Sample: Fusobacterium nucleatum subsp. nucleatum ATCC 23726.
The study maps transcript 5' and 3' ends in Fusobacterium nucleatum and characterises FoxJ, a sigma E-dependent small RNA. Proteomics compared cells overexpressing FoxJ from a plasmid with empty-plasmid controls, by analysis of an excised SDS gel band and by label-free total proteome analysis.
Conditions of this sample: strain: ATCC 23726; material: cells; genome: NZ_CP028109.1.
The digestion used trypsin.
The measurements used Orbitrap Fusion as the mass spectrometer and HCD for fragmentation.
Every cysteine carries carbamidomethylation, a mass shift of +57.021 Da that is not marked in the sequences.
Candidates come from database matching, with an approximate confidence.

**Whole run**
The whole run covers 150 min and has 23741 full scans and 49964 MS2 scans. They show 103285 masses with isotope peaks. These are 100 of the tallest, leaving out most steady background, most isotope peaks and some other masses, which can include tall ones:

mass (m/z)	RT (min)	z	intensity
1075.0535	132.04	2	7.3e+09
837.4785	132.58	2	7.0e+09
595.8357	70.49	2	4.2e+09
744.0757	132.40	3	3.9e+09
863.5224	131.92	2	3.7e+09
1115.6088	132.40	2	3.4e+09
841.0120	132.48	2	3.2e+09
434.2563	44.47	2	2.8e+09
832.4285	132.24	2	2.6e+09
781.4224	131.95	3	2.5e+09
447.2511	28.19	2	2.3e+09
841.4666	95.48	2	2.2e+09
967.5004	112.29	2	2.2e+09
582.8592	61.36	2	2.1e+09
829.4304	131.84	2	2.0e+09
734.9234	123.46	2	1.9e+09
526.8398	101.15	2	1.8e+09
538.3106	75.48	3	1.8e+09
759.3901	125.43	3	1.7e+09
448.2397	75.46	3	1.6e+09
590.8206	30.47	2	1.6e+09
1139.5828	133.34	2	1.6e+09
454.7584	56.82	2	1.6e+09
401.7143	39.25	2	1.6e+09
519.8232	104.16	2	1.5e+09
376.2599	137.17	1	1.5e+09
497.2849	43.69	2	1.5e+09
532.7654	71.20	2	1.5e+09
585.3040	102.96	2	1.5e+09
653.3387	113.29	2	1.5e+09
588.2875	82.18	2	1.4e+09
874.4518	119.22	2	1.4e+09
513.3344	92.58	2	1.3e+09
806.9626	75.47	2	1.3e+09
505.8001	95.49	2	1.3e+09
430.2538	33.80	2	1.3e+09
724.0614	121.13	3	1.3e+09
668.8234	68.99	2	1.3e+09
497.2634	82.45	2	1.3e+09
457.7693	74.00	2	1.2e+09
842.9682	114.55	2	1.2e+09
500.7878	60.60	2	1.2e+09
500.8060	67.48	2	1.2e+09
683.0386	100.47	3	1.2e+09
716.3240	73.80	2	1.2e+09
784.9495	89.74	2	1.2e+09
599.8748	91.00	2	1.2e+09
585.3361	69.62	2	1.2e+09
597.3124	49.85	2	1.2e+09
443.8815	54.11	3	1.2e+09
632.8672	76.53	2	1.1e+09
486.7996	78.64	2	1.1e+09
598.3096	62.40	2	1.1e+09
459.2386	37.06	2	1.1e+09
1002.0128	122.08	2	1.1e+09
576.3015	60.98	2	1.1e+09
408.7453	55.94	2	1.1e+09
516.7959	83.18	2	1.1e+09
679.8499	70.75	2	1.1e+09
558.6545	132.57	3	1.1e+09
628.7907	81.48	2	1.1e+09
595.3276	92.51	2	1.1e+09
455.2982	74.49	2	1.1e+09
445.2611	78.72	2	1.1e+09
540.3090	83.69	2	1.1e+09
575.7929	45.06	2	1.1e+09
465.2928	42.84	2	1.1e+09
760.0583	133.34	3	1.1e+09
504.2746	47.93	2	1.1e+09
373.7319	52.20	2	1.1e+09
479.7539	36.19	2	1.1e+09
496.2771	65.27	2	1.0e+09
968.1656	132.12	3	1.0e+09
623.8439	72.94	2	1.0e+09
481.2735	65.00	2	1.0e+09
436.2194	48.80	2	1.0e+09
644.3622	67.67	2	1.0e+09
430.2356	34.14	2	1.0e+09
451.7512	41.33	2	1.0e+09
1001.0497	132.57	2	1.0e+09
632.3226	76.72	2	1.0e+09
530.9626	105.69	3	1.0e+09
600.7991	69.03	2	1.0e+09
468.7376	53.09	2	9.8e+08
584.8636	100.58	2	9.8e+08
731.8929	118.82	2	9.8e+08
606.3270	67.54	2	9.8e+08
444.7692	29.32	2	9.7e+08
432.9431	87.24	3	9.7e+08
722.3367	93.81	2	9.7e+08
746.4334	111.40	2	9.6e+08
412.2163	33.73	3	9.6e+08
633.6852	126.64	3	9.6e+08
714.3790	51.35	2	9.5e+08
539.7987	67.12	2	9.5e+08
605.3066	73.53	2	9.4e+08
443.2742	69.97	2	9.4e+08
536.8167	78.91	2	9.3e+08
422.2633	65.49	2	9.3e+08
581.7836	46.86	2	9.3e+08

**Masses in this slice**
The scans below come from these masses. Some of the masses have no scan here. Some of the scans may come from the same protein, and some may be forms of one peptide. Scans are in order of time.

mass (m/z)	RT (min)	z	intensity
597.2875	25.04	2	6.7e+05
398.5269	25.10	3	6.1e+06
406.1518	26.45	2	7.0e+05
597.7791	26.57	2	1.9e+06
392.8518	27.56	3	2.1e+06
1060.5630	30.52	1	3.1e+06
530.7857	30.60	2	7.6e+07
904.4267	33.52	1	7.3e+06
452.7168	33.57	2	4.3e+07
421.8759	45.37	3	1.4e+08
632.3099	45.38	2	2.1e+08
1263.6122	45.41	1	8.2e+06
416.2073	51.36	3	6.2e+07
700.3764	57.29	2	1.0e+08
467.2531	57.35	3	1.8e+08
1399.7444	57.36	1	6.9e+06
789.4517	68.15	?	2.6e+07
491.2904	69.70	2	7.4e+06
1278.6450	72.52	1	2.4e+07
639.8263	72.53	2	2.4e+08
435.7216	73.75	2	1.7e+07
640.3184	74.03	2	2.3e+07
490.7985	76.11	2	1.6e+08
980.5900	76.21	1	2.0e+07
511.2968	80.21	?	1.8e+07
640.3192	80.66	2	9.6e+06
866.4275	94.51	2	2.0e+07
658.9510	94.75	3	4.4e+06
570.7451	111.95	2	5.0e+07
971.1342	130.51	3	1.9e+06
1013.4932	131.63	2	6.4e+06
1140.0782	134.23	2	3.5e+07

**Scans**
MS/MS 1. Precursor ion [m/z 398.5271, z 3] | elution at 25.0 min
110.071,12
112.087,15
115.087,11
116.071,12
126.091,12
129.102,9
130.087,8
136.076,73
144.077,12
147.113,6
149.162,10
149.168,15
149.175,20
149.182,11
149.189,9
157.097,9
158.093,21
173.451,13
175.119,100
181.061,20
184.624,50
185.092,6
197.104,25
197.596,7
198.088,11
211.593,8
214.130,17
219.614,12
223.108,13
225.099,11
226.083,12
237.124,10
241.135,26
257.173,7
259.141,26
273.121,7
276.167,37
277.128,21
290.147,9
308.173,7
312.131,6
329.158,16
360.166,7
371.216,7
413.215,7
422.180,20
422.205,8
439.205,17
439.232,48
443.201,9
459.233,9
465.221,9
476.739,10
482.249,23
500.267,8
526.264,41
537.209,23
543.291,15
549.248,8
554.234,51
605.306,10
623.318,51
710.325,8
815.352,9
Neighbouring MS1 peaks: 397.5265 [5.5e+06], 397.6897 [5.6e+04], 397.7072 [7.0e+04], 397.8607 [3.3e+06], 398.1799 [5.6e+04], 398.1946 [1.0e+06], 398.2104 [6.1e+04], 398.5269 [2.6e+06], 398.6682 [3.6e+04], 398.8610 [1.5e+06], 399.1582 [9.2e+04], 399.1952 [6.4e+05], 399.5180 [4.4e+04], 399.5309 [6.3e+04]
Annotation: 175.119: y1, 136.076: imm(Y), 554.234: b5-NH3, 623.318: y5, 439.232: y3, 526.264: y4, 276.167: y2, 259.141: y2-NH3, 277.128: b5-H2O++, 158.093: y1-NH3, 214.130: internal GR, 439.205: b4-NH3, 329.158: internal GRD, 112.087: imm(R-NH3), 226.083: b2-NH3, 219.614: b4-H2O++, 225.099: b2-H2O, 605.306: y5-H2O, 157.097: internal PS-CO, 443.201: internal NGRD, 422.205: y3-NH3, 185.092: internal PS
Ranked matches:
1. QNGRDPSYTR (99%)
Source protein: Outer membrane protein, OMP85 family (HMPREF0397_1768, D5REY3)

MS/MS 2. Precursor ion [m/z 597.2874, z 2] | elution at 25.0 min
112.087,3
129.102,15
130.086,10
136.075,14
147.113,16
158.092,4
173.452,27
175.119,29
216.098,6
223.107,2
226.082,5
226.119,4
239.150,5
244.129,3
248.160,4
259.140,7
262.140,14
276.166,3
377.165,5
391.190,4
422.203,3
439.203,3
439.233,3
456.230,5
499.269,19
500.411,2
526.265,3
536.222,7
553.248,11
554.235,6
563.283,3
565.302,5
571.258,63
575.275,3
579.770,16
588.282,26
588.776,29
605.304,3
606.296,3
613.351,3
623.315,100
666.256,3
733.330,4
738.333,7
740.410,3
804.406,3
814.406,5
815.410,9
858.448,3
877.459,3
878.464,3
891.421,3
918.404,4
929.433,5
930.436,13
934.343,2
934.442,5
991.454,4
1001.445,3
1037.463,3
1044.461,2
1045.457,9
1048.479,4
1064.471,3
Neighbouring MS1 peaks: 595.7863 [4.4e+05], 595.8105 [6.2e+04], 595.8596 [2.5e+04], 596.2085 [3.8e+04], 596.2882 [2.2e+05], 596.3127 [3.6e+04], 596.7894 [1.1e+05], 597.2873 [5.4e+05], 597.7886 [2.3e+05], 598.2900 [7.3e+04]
Same neutral mass as scan 1, at another charge and at about the same time. Shared peaks include scan 1's y1, y2, y3, y4 and y5.
Annotation: 623.315: y5, 571.258: b5, 588.776: precursor-NH3++, 175.119: y1, 588.282: precursor-H2O++, 136.075: imm(Y), 553.248: b5-H2O, 259.140: y2-NH3, 738.333: y6, 554.235: b5-NH3, 226.082: b2-NH3, 456.230: b4, 934.442: y8-NH3, 1048.479: y9-NH3, 158.092: y1-NH3, 918.404: b8, 1001.445: b9-H2O, 439.233: y3, 422.203: y3-NH3, 526.265: y4, 276.166: y2, 439.203: b4-NH3, 112.087: imm(R-NH3), 605.304: y5-H2O
Ranked matches:
1. QNGRDPSYTR (99%)
Source protein: Outer membrane protein, OMP85 family (HMPREF0397_1768, D5REY3)
Further peaks fit a co-eluting peptide: VRQDISDDDK (2+, m/z 595.79): 147.113: y1, 262.140: y2, 377.165: y3, 814.406: b7, 929.433: b8, 1044.461: b9

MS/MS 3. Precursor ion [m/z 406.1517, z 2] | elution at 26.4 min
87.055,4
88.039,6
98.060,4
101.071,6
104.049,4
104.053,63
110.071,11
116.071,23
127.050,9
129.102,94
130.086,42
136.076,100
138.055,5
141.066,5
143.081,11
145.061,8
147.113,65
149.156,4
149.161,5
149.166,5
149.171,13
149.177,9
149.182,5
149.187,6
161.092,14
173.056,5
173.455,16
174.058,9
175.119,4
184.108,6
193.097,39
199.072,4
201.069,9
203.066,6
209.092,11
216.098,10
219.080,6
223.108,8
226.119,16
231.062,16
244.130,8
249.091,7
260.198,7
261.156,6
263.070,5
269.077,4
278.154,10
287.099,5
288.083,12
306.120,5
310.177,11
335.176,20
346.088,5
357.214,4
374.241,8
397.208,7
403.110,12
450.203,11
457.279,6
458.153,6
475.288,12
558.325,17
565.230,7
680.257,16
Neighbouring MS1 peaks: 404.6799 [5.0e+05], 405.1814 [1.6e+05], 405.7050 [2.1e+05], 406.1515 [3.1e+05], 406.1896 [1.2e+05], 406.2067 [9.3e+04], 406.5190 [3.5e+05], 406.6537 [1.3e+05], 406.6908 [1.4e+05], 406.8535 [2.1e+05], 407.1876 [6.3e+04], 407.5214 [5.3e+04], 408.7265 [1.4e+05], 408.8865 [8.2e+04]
Annotation: 129.102: y1-H2O, 147.113: y1, 104.053: imm(M), 130.086: y1-NH3, 335.176: y3, 680.257: y6, 288.083: internal DDG, 403.110: internal DDDG, 450.203: y4, 278.154: y2, 565.230: y5, 219.080: a2, 88.039: imm(D), 346.088: internal DDD
Ranked matches:
1. MDDDGMK (99%)
Source protein: Outer membrane protein, OMP85 family (HMPREF0397_1768, D5REY3)

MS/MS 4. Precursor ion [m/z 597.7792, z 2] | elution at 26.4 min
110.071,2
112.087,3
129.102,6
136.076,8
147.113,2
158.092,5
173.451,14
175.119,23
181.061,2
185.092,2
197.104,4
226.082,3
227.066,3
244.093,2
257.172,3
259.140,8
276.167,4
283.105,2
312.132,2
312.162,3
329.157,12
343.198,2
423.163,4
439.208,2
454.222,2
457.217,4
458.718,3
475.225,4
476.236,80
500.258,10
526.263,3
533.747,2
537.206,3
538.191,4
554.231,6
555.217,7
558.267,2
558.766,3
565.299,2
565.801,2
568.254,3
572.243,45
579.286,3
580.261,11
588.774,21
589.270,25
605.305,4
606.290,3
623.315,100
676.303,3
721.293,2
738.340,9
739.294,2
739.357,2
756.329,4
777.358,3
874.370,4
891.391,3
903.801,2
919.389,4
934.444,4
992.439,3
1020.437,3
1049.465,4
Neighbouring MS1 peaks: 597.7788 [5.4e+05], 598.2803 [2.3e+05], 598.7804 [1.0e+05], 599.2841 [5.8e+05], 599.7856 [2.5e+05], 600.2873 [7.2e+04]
Compared with scan 2, this peptide measures about 0.98 Da heavier. The peaks in common include that scan's y1, y2, y4, y5 and y6. Moved by the same mass: scan 2's b4 to 457.217, b5 to 572.243, b8 to 919.389.
Annotation: 623.315: y5, 476.236: y8++, 572.243: b5, 589.270: precursor-NH3++, 175.119: y1, 588.774: precursor-H2O++, 329.157: internal N[Deamidated]GR, 738.340: y6, 136.076: imm(Y), 259.140: y2-NH3, 555.217: b5-NH3, 554.231: b5-H2O, 158.092: y1-NH3, 276.167: y2, 457.217: b4, 605.305: y5-H2O, 1049.465: y9-NH3, 934.444: y8-NH3, 756.329: b7, 919.389: b8, 606.290: y5-NH3, 526.263: y4, 312.162: y5++, 227.066: b2-NH3, 226.082: b2-H2O, 891.391: a8, 992.439: a9, 112.087: imm(R-NH3), 1020.437: b9, 533.747: y9++, 185.092: internal PS, 244.093: b2, 739.294: b7-NH3, 283.105: b3-H2O, 439.208: b4-H2O
Ranked matches:
1. QN[Deamidated]GRDPSYTR (99%)
Source protein: Outer membrane protein, OMP85 family (HMPREF0397_1768, D5REY3)

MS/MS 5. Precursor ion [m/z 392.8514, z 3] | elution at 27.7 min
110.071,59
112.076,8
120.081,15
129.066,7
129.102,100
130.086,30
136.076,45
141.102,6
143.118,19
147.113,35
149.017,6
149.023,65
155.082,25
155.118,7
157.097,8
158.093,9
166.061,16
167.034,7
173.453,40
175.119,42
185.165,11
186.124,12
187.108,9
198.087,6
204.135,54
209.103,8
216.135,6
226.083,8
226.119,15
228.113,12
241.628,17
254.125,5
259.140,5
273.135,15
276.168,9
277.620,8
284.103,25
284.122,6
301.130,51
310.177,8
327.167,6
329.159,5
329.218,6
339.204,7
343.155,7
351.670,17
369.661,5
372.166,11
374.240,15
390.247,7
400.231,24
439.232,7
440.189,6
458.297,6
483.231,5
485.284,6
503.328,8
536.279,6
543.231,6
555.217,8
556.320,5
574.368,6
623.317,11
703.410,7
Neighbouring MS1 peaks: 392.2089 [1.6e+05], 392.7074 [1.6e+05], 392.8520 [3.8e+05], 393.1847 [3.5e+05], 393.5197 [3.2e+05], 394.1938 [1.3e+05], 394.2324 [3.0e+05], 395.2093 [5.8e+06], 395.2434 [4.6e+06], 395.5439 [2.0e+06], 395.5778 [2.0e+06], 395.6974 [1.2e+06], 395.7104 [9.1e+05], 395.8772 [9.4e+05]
Against scan 1, this peptide measures about 17.03 Da lighter. Shared peaks include that scan's y1, y2, y3 and y5.
Annotation: 136.076: imm(Y), 175.119: y1, 623.317: y5, 158.093: y1-NH3, 276.168: y2, 226.083: b2, 277.620: b5++, 439.232: y3, 198.087: a2, 259.140: y2-NH3, 369.661: b7++
Ranked matches:
1. [Gln->pyro-Glu]-QNGRDPSYTR (98%)
Source protein: Outer membrane protein, OMP85 family (HMPREF0397_1768, D5REY3)

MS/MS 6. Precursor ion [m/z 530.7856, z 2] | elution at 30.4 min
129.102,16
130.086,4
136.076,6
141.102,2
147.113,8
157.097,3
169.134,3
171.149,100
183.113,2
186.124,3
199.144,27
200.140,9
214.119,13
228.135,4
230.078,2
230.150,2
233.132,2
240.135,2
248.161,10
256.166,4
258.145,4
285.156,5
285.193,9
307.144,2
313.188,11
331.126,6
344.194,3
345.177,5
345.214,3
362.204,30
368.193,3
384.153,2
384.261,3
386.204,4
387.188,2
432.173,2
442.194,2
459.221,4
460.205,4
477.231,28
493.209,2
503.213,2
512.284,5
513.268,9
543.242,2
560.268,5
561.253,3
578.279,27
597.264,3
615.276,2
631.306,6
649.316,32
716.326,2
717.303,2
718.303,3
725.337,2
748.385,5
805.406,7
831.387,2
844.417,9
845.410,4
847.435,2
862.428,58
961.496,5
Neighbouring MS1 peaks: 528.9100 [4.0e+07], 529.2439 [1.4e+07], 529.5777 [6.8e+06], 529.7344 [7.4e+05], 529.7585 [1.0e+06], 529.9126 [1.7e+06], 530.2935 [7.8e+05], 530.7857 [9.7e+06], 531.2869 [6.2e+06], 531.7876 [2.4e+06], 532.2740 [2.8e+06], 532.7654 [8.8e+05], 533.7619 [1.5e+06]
Annotation: 171.149: a2, 862.428: y9, 649.316: y6, 362.204: y3, 477.231: y4, 578.279: y5, 199.144: b2, 129.102: y1-H2O, 214.119: internal VGG, 313.188: b4, 248.161: y2, 285.193: a4, 844.417: y9-H2O, 147.113: y1, 805.406: y8, 631.306: y6-H2O, 331.126: internal TN[Deamidated]N, 961.496: y10, 345.177: y3-NH3, 285.156: internal GGVA, 560.268: y5-H2O, 748.385: y7, 130.086: y1-NH3, 460.205: y4-NH3, 228.135: internal GVA, 256.166: b3, 459.221: y4-H2O, 157.097: internal VG, 344.194: y3-H2O, 561.253: y5-NH3, 387.188: internal VATN[Deamidated], 230.150: y2-H2O, 230.078: internal N[Deamidated]N, 432.173: internal TN[Deamidated]NT
Ranked matches:
1. VVGGVATN[Deamidated]NTK (98%)
Source protein: Outer membrane protein, OMP85 family (HMPREF0397_1768, D5REY3)

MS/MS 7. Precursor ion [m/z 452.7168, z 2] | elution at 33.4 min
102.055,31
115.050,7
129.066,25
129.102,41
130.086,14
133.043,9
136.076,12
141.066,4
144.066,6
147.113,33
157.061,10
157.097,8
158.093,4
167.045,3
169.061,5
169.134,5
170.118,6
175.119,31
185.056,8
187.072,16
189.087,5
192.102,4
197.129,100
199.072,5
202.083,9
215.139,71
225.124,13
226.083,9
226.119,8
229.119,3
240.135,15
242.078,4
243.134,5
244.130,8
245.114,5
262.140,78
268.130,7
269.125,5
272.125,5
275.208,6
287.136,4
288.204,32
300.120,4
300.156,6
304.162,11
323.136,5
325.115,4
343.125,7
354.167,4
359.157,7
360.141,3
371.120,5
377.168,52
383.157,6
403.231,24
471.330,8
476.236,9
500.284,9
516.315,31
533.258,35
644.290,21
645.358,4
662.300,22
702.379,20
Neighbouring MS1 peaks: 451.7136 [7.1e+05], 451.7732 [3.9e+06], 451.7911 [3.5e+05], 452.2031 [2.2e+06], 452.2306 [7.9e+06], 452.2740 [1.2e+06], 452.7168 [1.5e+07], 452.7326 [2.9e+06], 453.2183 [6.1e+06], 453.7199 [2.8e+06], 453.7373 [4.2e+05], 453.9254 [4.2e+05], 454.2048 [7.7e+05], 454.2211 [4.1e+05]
Annotation: 262.140: y2, 215.139: a2, 377.168: y3, 129.102: y1-H2O, 533.258: y5, 147.113: y1, 102.055: a1, 662.300: y6, 644.290: y6-H2O, 187.072: internal EG, 130.086: y1-NH3, 225.124: b2-H2O, 476.236: y4, 157.097: internal GV, 244.130: y2-H2O, 359.157: y3-H2O, 300.156: internal IEG, 243.134: b2, 245.114: y2-NH3, 169.061: internal EG-H2O, 272.125: internal GVD, 354.167: b3-H2O, 360.141: y3-NH3
Ranked matches:
1. EIEGVDDK (99%)
Source protein: Outer membrane protein, OMP85 family (HMPREF0397_1768, D5REY3)
Further peaks fit a co-eluting peptide: SNGELVER (2+, m/z 452.23): 175.119: y1, 202.083: b2, 304.162: y2, 403.231: y3, 516.315: y4, 645.358: y5, 702.379: y6

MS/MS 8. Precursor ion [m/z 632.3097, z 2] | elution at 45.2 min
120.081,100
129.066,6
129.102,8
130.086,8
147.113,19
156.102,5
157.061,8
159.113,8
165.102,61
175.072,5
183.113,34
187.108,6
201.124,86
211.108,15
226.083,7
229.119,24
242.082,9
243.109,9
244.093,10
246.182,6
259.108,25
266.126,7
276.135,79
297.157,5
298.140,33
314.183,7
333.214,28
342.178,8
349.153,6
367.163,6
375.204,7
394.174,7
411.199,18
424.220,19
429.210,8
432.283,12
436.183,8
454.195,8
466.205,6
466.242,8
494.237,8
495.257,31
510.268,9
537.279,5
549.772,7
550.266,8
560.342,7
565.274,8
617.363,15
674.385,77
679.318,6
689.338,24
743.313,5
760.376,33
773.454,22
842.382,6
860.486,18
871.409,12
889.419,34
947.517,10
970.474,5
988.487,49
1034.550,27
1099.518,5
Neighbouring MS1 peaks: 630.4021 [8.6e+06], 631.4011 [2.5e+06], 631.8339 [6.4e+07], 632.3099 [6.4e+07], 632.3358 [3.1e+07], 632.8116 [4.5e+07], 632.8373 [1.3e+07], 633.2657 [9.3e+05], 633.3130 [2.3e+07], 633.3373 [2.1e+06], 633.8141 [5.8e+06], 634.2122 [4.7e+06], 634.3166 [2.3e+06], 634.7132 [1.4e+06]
Annotation: 120.081: imm(F), 276.135: b2, 988.487: y10, 889.419: y9, 760.376: y8, 495.257: y5, 259.108: b2-NH3, 689.338: y7, 424.220: y4, 147.113: y1, 871.409: y9-H2O, 130.086: y1-NH3, 129.102: y1-H2O, 550.266: y11-NH3++, 549.772: y11-H2O++, 266.126: internal AGH, 375.204: b3, 349.153: internal AGGY, 970.474: y10-H2O, 1099.518: y11-NH3
Ranked matches:
1. FQVEAGHAGGYK (99%)
Source protein: Outer membrane protein, OMP85 family (HMPREF0397_1768, D5REY3)
Further peaks fit a co-eluting peptide: EVSSSVGGGAVSVK (2+, m/z 631.83): 229.119: b2, 246.182: y2, 333.214: y3, 432.283: y4, 560.342: y6, 617.363: y7, 674.385: y8, 773.454: y9, 860.486: y10, 947.517: y11, 1034.550: y12

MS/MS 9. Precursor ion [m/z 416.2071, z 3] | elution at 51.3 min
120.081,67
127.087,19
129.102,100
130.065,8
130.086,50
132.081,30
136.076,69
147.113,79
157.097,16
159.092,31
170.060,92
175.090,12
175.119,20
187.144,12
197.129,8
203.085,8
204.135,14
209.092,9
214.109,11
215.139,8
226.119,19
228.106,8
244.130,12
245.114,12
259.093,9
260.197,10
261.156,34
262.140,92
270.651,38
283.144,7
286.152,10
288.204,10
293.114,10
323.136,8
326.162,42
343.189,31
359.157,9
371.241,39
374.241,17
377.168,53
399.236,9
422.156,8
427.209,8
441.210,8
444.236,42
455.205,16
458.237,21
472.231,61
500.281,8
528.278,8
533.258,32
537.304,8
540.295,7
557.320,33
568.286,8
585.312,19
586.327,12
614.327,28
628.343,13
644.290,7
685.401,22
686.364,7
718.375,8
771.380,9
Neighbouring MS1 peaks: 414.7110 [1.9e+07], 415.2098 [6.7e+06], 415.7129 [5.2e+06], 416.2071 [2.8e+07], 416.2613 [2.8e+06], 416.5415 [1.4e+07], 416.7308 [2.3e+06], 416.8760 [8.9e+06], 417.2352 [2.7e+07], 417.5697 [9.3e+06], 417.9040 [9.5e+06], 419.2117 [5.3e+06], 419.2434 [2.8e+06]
Compared with scan 7, this peptide measures about 342.18 Da heavier. Recurring here: scan 7's y1, y2, y3 and y5. Shifted by that mass: scan 7's b2 to 585.312 (b4 here).
Annotation: 129.102: y1-H2O, 262.140: y2, 147.113: y1, 472.231: b3, 377.168: y3, 130.086: y1-NH3, 444.236: a3, 326.162: b2-NH3, 557.320: a4, 533.258: y5, 343.189: b2, 159.092: imm(W), 585.312: b4, 157.097: internal GV, 455.205: b3-NH3, 244.130: y2-H2O, 245.114: y2-NH3, 286.152: internal RE, 399.236: internal REI, 771.380: b6, 359.157: y3-H2O, 528.278: internal REIE, 228.106: b3-NH3++, 568.286: b4-NH3, 644.290: y6-H2O
Ranked matches:
1. WREIEGVDDK (99%)
Source protein: Outer membrane protein, OMP85 family (HMPREF0397_1768, D5REY3)

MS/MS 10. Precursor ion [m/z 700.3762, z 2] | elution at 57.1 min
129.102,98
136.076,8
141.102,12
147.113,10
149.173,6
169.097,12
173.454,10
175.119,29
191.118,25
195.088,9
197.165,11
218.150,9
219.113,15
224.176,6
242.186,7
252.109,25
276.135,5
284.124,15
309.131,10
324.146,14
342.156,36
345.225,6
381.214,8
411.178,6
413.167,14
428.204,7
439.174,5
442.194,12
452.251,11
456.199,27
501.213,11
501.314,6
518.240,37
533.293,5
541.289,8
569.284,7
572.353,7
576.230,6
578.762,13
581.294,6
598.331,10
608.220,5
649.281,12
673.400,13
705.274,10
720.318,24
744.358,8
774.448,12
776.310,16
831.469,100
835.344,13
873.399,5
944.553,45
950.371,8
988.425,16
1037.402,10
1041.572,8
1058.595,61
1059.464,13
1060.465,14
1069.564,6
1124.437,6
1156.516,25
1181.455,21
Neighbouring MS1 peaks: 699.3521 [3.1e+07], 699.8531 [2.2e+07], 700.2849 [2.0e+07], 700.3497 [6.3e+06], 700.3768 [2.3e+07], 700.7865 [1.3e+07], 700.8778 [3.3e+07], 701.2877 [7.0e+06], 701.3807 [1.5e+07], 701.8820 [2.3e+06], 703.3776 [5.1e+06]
Annotation: 831.469: y9, 1058.595: y11, 944.553: y10, 342.156: b3, 175.119: y1, 456.199: b4, 324.146: b3-H2O, 673.400: y7, 774.448: y8, 309.131: internal GHN, 598.331: y12++, 1041.572: y11-NH3, 541.289: a5, 569.284: b5, 428.204: a4, 572.353: y6, 501.314: y5, 345.225: y3, 439.174: b4-NH3
Ranked matches:
1. FGHNIGTTAGVGIR (99%)
Source protein: Outer membrane protein, OMP85 family (HMPREF0397_1768, D5REY3)
Further peaks fit a co-eluting peptide: KIPADEYEAYAK (2+, m/z 699.35): 147.113: y1, 218.150: y2, 242.186: b2, 381.214: y3, 452.251: y4, 581.294: y5, 744.358: y6, 873.399: y7, 988.425: y8, 1059.464: y9, 1156.516: y10

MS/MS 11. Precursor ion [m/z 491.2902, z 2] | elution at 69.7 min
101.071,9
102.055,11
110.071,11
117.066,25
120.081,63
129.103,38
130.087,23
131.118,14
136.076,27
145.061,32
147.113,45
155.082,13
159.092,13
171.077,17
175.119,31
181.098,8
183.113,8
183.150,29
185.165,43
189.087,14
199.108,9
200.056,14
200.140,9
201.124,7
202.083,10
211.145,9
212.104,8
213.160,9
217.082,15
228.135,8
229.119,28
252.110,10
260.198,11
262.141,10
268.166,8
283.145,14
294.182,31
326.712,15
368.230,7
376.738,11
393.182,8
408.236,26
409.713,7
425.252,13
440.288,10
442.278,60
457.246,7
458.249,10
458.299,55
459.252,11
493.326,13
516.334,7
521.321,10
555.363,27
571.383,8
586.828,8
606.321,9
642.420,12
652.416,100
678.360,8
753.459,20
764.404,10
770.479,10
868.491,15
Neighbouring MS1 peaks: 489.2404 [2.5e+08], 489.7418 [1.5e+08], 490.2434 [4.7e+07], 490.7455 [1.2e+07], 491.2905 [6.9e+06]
Annotation: 652.416: y6, 442.278: y4, 175.119: y1, 229.119: b2, 555.363: y5, 753.459: y7, 326.712: y6++, 868.491: y8, 425.252: y4-NH3, 268.166: internal PIG, 368.230: y3-NH3, 201.124: a2
Ranked matches:
1. LN[Deamidated]TPIGPLR (99%)
Source protein: Outer membrane protein, OMP85 family (HMPREF0397_1768, D5REY3)

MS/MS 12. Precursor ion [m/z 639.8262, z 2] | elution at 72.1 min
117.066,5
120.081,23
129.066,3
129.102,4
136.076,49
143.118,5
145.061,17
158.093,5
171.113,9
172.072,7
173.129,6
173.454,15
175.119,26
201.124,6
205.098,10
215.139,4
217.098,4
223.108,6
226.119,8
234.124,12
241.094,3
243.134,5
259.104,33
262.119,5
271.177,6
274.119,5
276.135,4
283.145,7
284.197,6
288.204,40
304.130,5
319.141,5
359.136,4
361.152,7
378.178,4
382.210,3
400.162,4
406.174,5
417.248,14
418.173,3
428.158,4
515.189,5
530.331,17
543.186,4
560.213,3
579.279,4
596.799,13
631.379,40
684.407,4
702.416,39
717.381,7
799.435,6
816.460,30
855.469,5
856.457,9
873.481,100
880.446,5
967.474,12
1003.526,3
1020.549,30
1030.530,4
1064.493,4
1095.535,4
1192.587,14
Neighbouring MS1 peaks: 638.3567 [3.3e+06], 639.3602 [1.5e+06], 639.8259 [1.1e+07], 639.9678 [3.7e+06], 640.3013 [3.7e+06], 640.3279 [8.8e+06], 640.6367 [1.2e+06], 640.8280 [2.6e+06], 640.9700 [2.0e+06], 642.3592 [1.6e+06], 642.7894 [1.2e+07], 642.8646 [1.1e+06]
Annotation: 873.481: y8, 631.379: y5, 288.204: y2, 702.416: y6, 259.104: b3, 1020.549: y9, 816.460: y7, 175.119: y1, 120.081: imm(F), 145.061: b2, 530.331: y4, 417.248: y3, 234.124: internal NF-CO, 205.098: internal FG, 856.457: y8-NH3, 172.072: internal GN, 271.177: y2-NH3, 799.435: y7-NH3, 319.141: internal GNF, 406.174: b4, 158.093: y1-NH3, 262.119: internal NF, 243.134: internal LE, 855.469: y8-H2O, 117.066: a2, 684.407: y6-H2O, 378.178: a4, 215.139: internal TL, 560.213: b6-NH3, 241.094: b3-H2O, 1003.526: y9-NH3
Ranked matches:
1. SGNFGNATLELR (99%)
Source protein: Outer membrane protein, OMP85 family (HMPREF0397_1768, D5REY3)
Further peaks fit a co-eluting peptide: ASYFGAEPQSYNWNRK (3+, m/z 639.97): 717.381: y5, 880.446: y6, 967.474: y7, 1095.535: y8, 1192.587: y9

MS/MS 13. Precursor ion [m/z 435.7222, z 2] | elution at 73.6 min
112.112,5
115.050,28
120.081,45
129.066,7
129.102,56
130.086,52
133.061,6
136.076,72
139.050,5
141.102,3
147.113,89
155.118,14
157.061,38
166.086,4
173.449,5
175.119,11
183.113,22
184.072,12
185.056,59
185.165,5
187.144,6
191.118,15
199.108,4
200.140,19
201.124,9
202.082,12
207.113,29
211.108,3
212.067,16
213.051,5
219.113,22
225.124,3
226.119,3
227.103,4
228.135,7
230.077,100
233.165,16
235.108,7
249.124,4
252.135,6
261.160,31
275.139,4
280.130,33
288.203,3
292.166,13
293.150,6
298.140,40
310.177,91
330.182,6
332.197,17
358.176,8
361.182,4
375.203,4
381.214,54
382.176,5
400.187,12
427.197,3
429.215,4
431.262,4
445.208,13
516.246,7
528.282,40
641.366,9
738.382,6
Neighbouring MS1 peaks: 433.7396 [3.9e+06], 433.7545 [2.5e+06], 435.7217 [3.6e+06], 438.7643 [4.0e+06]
Annotation: 230.077: b2, 310.177: y2, 147.113: y1, 136.076: imm(Y), 129.102: y1-H2O, 381.214: y3, 130.086: y1-NH3, 120.081: imm(F), 528.282: y4, 261.160: internal IF, 207.113: internal AY-CO, 219.113: internal FA, 332.197: internal IFA, 233.165: internal IF-CO, 212.067: b2-H2O, 191.118: internal FA-CO, 292.166: y2-H2O, 202.082: a2, 641.366: y5, 235.108: internal AY, 293.150: y2-NH3, 382.176: internal FAY, 213.051: b2-NH3
Ranked matches:
1. NN[Deamidated]IFAYK (50%)
2. N[Deamidated]NIFAYK (50%)
Too few site-determining ions to place the modification firmly.
Source protein: Outer membrane protein, OMP85 family (HMPREF0397_1768, D5REY3)

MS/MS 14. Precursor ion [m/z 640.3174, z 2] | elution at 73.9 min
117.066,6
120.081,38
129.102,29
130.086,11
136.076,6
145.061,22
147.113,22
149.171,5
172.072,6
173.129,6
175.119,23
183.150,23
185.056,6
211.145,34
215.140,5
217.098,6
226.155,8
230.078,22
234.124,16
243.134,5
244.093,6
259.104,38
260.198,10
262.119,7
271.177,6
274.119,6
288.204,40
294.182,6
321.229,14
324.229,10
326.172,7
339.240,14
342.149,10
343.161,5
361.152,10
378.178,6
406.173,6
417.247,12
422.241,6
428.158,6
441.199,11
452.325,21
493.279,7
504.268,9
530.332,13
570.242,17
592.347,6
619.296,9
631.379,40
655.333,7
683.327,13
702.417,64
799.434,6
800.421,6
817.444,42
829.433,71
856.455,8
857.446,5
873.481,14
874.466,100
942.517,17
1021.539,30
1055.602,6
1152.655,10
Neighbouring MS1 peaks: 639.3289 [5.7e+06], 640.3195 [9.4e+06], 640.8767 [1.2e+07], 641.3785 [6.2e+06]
Relative to scan 12, this peptide measures about 0.98 Da heavier. Shared peaks include scan 12's b3, b4, y1, y2, y3, y4, y5 and y6. Moved by the same mass: that scan's y7 to 817.444, y8 to 874.466, y9 to 1021.539.
Annotation: 874.466: y8, 702.417: y6, 817.444: y7, 631.379: y5, 288.204: y2, 259.104: b3, 120.081: imm(F), 1021.539: y9, 175.119: y1, 145.061: b2, 234.124: internal NF-CO, 530.332: y4, 417.247: y3, 856.455: y8-H2O, 262.119: internal NF, 244.093: internal GN[Deamidated]A, 378.178: a4, 117.066: a2, 271.177: y2-NH3, 800.421: y7-NH3, 172.072: internal GN, 406.173: b4, 799.434: y7-H2O, 215.140: internal TL, 857.446: y8-NH3, 243.134: internal LE
Ranked matches:
1. SGNFGN[Deamidated]ATLELR (99%)
Source protein: Outer membrane protein, OMP85 family (HMPREF0397_1768, D5REY3)

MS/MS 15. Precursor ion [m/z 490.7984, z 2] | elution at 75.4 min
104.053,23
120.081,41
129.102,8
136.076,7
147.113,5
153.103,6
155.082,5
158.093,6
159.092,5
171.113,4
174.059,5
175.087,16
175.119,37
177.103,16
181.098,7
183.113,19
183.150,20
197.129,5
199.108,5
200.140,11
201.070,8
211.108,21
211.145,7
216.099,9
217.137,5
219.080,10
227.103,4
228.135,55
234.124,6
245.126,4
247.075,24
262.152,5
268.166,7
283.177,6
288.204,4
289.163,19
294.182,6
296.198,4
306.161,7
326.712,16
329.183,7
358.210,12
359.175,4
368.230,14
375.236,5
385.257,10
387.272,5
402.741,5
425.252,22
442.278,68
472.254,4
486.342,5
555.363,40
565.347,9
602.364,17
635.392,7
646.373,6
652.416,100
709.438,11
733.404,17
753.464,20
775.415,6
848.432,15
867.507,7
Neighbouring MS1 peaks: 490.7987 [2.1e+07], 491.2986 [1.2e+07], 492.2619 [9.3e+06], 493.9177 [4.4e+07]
Against scan 11, the neutral mass is about 0.98 Da lighter. Recurring here: scan 11's y1, y4, y5, y6, y6++ and y7. Shifted by that mass: scan 11's b2 to 228.135, y8 to 867.507.
Annotation: 652.416: y6, 442.278: y4, 228.135: b2, 555.363: y5, 175.119: y1, 425.252: y4-NH3, 211.108: b2-NH3, 183.150: internal PI-CO, 753.464: y7, 326.712: y6++, 368.230: y3-NH3, 200.140: a2, 385.257: y3, 216.099: internal NT, 867.507: y8, 635.392: y6-NH3, 211.145: internal PI, 329.183: b3, 181.098: internal TP-H2O, 268.166: internal PIG, 158.093: y1-NH3, 155.082: internal GP, 199.108: internal TP, 288.204: y2, 171.113: internal IG
Ranked matches:
1. LNTPIGPLR (99%)
Source protein: Outer membrane protein, OMP85 family (HMPREF0397_1768, D5REY3)

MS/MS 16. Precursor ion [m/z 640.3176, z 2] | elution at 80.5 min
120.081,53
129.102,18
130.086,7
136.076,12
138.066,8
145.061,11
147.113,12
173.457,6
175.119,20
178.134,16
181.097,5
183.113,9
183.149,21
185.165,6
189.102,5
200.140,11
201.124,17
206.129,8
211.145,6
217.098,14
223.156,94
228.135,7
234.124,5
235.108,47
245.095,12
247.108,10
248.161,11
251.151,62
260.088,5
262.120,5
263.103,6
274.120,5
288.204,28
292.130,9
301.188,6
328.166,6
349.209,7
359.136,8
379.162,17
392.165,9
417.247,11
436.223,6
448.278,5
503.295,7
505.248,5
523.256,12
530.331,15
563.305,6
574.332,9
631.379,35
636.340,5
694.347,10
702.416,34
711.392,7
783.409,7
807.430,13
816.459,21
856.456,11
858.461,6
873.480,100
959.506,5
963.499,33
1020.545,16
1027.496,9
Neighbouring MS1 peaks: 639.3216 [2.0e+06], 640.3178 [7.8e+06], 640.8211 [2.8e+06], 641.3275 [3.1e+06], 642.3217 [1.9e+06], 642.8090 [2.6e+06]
The same precursor as scan 14, but 7 min later. A modification may sit on another residue here, which would move the fragments between the two sites. Shared peaks include that scan's b2, y1, y2, y3, y4, y5 and y6.
Annotation: 873.480: y8, 120.081: imm(F), 631.379: y5, 702.416: y6, 288.204: y2, 816.459: y7, 175.119: y1, 1020.545: y9, 530.331: y4, 145.061: b2, 856.456: y8-NH3, 417.247: y3, 260.088: b3
Ranked matches:
1. SGN[Deamidated]FGNATLELR (98%)
Source protein: Outer membrane protein, OMP85 family (HMPREF0397_1768, D5REY3)

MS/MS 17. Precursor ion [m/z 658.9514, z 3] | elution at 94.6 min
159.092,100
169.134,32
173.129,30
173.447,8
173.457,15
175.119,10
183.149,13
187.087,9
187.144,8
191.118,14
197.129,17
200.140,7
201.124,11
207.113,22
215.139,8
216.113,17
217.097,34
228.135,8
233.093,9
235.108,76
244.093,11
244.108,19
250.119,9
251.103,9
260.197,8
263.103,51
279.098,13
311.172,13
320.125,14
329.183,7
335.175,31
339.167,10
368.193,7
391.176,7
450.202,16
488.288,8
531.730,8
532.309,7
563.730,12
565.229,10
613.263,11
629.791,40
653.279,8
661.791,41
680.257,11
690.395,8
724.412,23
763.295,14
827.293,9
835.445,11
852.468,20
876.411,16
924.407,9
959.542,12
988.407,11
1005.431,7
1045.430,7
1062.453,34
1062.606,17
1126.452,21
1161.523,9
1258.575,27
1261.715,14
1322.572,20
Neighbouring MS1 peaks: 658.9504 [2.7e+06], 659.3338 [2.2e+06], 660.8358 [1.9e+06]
Against scan 3, the neutral mass is about 1163.54 Da heavier. Shared peaks include that scan's y3, y4, y5 and y6.
Annotation: 159.092: imm(W), 235.108: a2, 263.103: b2, 661.791: y12++, 629.791: y12-CH4SO++, 1062.453: y10-CH4SO, 335.175: y3, 1258.575: y12-CH4SO, 1126.452: y10, 1322.572: y12, 450.202: y4, 320.125: internal DFG, 763.295: y7-CH4SO, 563.730: y10++, 613.263: y11++, 680.257: y6, 565.229: y5, 827.293: y7, 1161.523: y11-CH4SO, 653.279: b5, 531.730: y10-CH4SO++, 391.176: internal FGW, 1005.431: y9-CH4SO, 368.193: internal PVGN
Ranked matches:
1. FDFGWPVGNKM[Oxidation]DDDGMK (99%)
Source protein: Outer membrane protein, OMP85 family (HMPREF0397_1768, D5REY3)

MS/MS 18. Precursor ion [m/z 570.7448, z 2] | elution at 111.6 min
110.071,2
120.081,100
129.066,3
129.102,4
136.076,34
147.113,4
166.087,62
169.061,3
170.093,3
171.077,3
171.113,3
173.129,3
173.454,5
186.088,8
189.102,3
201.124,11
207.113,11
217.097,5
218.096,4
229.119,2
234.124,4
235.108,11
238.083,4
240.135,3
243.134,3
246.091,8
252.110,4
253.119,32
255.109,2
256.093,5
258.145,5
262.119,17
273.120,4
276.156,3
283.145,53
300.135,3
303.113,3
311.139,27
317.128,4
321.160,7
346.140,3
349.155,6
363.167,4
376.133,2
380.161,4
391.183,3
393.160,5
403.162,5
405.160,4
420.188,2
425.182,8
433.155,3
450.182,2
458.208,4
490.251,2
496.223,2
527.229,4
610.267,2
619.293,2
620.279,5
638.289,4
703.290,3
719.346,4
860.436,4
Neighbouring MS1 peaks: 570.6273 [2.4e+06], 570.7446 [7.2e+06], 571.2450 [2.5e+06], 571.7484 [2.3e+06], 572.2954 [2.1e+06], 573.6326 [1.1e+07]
Annotation: 120.081: imm(F), 166.087: y1, 283.145: a2, 136.076: imm(Y), 253.119: y2, 311.139: b2, 262.119: internal FN, 235.108: y2-H2O, 186.088: internal GQ, 425.182: internal YFN, 246.091: internal NM, 393.160: internal FNM, 218.096: internal NM-CO, 458.208: b3, 234.124: internal FN-CO, 273.120: internal GQS, 317.128: internal MGQ, 363.167: y3-H2O, 303.113: internal NMG, 703.290: b5, 420.188: y4-H2O, 255.109: internal GQS-H2O, 450.182: internal FNMG
Ranked matches:
1. FYFNMGQSF (70%)
Source protein: Outer membrane protein, OMP85 family (HMPREF0397_1768, D5REY3), if the peptide is right

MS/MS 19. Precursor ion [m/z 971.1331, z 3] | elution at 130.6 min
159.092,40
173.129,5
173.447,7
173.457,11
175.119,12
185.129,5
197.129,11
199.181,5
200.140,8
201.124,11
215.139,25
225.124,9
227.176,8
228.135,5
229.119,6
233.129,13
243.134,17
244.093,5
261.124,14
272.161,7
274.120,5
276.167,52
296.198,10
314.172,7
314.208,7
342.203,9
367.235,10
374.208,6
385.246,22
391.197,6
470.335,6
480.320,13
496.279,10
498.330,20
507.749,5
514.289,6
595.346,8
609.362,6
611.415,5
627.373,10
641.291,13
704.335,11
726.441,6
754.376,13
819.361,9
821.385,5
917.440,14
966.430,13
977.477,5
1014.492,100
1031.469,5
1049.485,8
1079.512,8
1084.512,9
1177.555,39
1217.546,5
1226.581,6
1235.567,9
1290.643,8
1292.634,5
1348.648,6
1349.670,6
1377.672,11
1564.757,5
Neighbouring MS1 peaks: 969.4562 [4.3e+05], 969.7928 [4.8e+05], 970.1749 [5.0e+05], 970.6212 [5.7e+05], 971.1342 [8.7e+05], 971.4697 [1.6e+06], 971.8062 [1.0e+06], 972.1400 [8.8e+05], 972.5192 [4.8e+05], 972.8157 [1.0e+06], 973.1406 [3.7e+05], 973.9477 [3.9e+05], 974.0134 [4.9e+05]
Annotation: 1014.492: y8, 276.167: y2, 159.092: imm(W), 1177.555: y9, 215.139: a2, 243.134: b2, 261.124: internal YP, 917.440: y7, 754.376: y6, 641.291: y5, 233.129: internal YP-CO, 175.119: y1, 201.124: internal SI, 1377.672: y11, 1235.567: b10, 225.124: b2-H2O, 1049.485: b9, 1079.512: b17++, 1290.643: y10, 1348.648: b11, 391.197: y3, 374.208: internal IYP, 507.749: y8++, 1031.469: b9-H2O, 1217.546: b10-H2O, 173.129: internal SI-CO, 274.120: internal WS
Ranked matches:
1. EIEGVDDKYWLWSIYPYISYDTR (99%)
Source protein: Outer membrane protein, OMP85 family (HMPREF0397_1768, D5REY3)

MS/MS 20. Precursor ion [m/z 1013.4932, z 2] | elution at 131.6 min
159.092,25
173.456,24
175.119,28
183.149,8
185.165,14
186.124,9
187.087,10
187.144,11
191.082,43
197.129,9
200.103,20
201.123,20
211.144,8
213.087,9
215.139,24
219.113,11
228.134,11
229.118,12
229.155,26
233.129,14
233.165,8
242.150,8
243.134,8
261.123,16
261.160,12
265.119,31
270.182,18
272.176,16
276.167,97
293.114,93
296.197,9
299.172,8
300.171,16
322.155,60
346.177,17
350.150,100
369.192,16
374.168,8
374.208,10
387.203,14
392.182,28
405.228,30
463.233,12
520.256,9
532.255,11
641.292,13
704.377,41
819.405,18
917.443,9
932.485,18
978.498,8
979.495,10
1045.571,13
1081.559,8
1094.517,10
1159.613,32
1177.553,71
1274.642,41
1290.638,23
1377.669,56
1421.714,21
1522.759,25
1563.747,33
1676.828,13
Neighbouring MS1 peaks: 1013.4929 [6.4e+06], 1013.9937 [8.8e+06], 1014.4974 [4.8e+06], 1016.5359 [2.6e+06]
Relative to scan 19, the neutral mass is about 885.41 Da lighter. The peaks in common include that scan's y1, y2, y5, y7, y9, y10 and y11. Moved by the same mass: that scan's b11 to 463.233 (b3 here).
Annotation: 350.150: b2, 276.167: y2, 1177.553: y9, 322.155: a2, 1377.669: y11, 1563.747: y12, 175.119: y1, 159.092: imm(W), 1290.638: y10, 369.192: internal LWS-H2O, 387.203: internal LWS, 1676.828: y13, 641.292: y5, 463.233: b3, 374.208: internal IYP, 917.443: y7, 374.168: y3-NH3
Ranked matches:
1. YWLWSIYPYISYDTR (99%)
Source protein: Outer membrane protein, OMP85 family (HMPREF0397_1768, D5REY3)

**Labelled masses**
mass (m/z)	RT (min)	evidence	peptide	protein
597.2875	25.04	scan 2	QNGRDPSYTR	Outer membrane protein, OMP85 family (D5REY3)
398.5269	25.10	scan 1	QNGRDPSYTR	Outer membrane protein, OMP85 family (D5REY3)
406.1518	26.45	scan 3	MDDDGMK	Outer membrane protein, OMP85 family (D5REY3)
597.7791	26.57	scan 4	QN[Deamidated]GRDPSYTR	Outer membrane protein, OMP85 family (D5REY3)
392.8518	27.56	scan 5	[Gln->pyro-Glu]-QNGRDPSYTR	Outer membrane protein, OMP85 family (D5REY3)
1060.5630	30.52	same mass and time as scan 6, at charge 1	VVGGVATN[Deamidated]NTK	Outer membrane protein, OMP85 family (D5REY3)
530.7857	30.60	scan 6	VVGGVATN[Deamidated]NTK	Outer membrane protein, OMP85 family (D5REY3)
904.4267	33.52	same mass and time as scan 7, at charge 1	EIEGVDDK	Outer membrane protein, OMP85 family (D5REY3)
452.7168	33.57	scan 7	EIEGVDDK	Outer membrane protein, OMP85 family (D5REY3)
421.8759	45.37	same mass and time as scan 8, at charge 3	FQVEAGHAGGYK	Outer membrane protein, OMP85 family (D5REY3)
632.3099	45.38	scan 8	FQVEAGHAGGYK	Outer membrane protein, OMP85 family (D5REY3)
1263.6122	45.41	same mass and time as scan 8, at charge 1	FQVEAGHAGGYK	Outer membrane protein, OMP85 family (D5REY3)
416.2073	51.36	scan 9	WREIEGVDDK	Outer membrane protein, OMP85 family (D5REY3)
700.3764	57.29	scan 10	FGHNIGTTAGVGIR	Outer membrane protein, OMP85 family (D5REY3)
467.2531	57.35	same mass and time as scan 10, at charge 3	FGHNIGTTAGVGIR	Outer membrane protein, OMP85 family (D5REY3)
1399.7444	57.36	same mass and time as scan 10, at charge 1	FGHNIGTTAGVGIR	Outer membrane protein, OMP85 family (D5REY3)
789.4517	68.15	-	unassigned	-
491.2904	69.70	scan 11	LN[Deamidated]TPIGPLR	Outer membrane protein, OMP85 family (D5REY3)
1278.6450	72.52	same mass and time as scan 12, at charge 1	SGNFGNATLELR	Outer membrane protein, OMP85 family (D5REY3)
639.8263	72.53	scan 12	SGNFGNATLELR	Outer membrane protein, OMP85 family (D5REY3)
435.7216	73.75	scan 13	NN[Deamidated]IFAYK (site uncertain)	Outer membrane protein, OMP85 family (D5REY3)
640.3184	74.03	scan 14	SGNFGN[Deamidated]ATLELR	Outer membrane protein, OMP85 family (D5REY3)
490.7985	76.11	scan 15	LNTPIGPLR	Outer membrane protein, OMP85 family (D5REY3)
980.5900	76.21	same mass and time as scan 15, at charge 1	LNTPIGPLR	Outer membrane protein, OMP85 family (D5REY3)
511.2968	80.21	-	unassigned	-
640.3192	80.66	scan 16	SGN[Deamidated]FGNATLELR	Outer membrane protein, OMP85 family (D5REY3)
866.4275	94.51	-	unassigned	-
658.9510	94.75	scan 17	FDFGWPVGNKM[Oxidation]DDDGMK	Outer membrane protein, OMP85 family (D5REY3)
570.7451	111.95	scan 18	FYFNMGQSF (uncertain)	Outer membrane protein, OMP85 family (D5REY3), if the peptide is right
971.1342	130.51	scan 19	EIEGVDDKYWLWSIYPYISYDTR	Outer membrane protein, OMP85 family (D5REY3)
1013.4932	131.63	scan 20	YWLWSIYPYISYDTR	Outer membrane protein, OMP85 family (D5REY3)
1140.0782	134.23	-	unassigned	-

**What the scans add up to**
- Scans 1, 2, 3, 4, 5, 6, 7, 8, 9, 10, 11, 12, 13, 14, 15, 16, 17, 19 and 20: 13 peptides of Outer membrane protein, OMP85 family (HMPREF0397_1768, D5REY3). These scans cover residues 498-522, 536-559, 568-585, 640-649 and 654-693 of its 702 residues. Scan 18 may belong here too.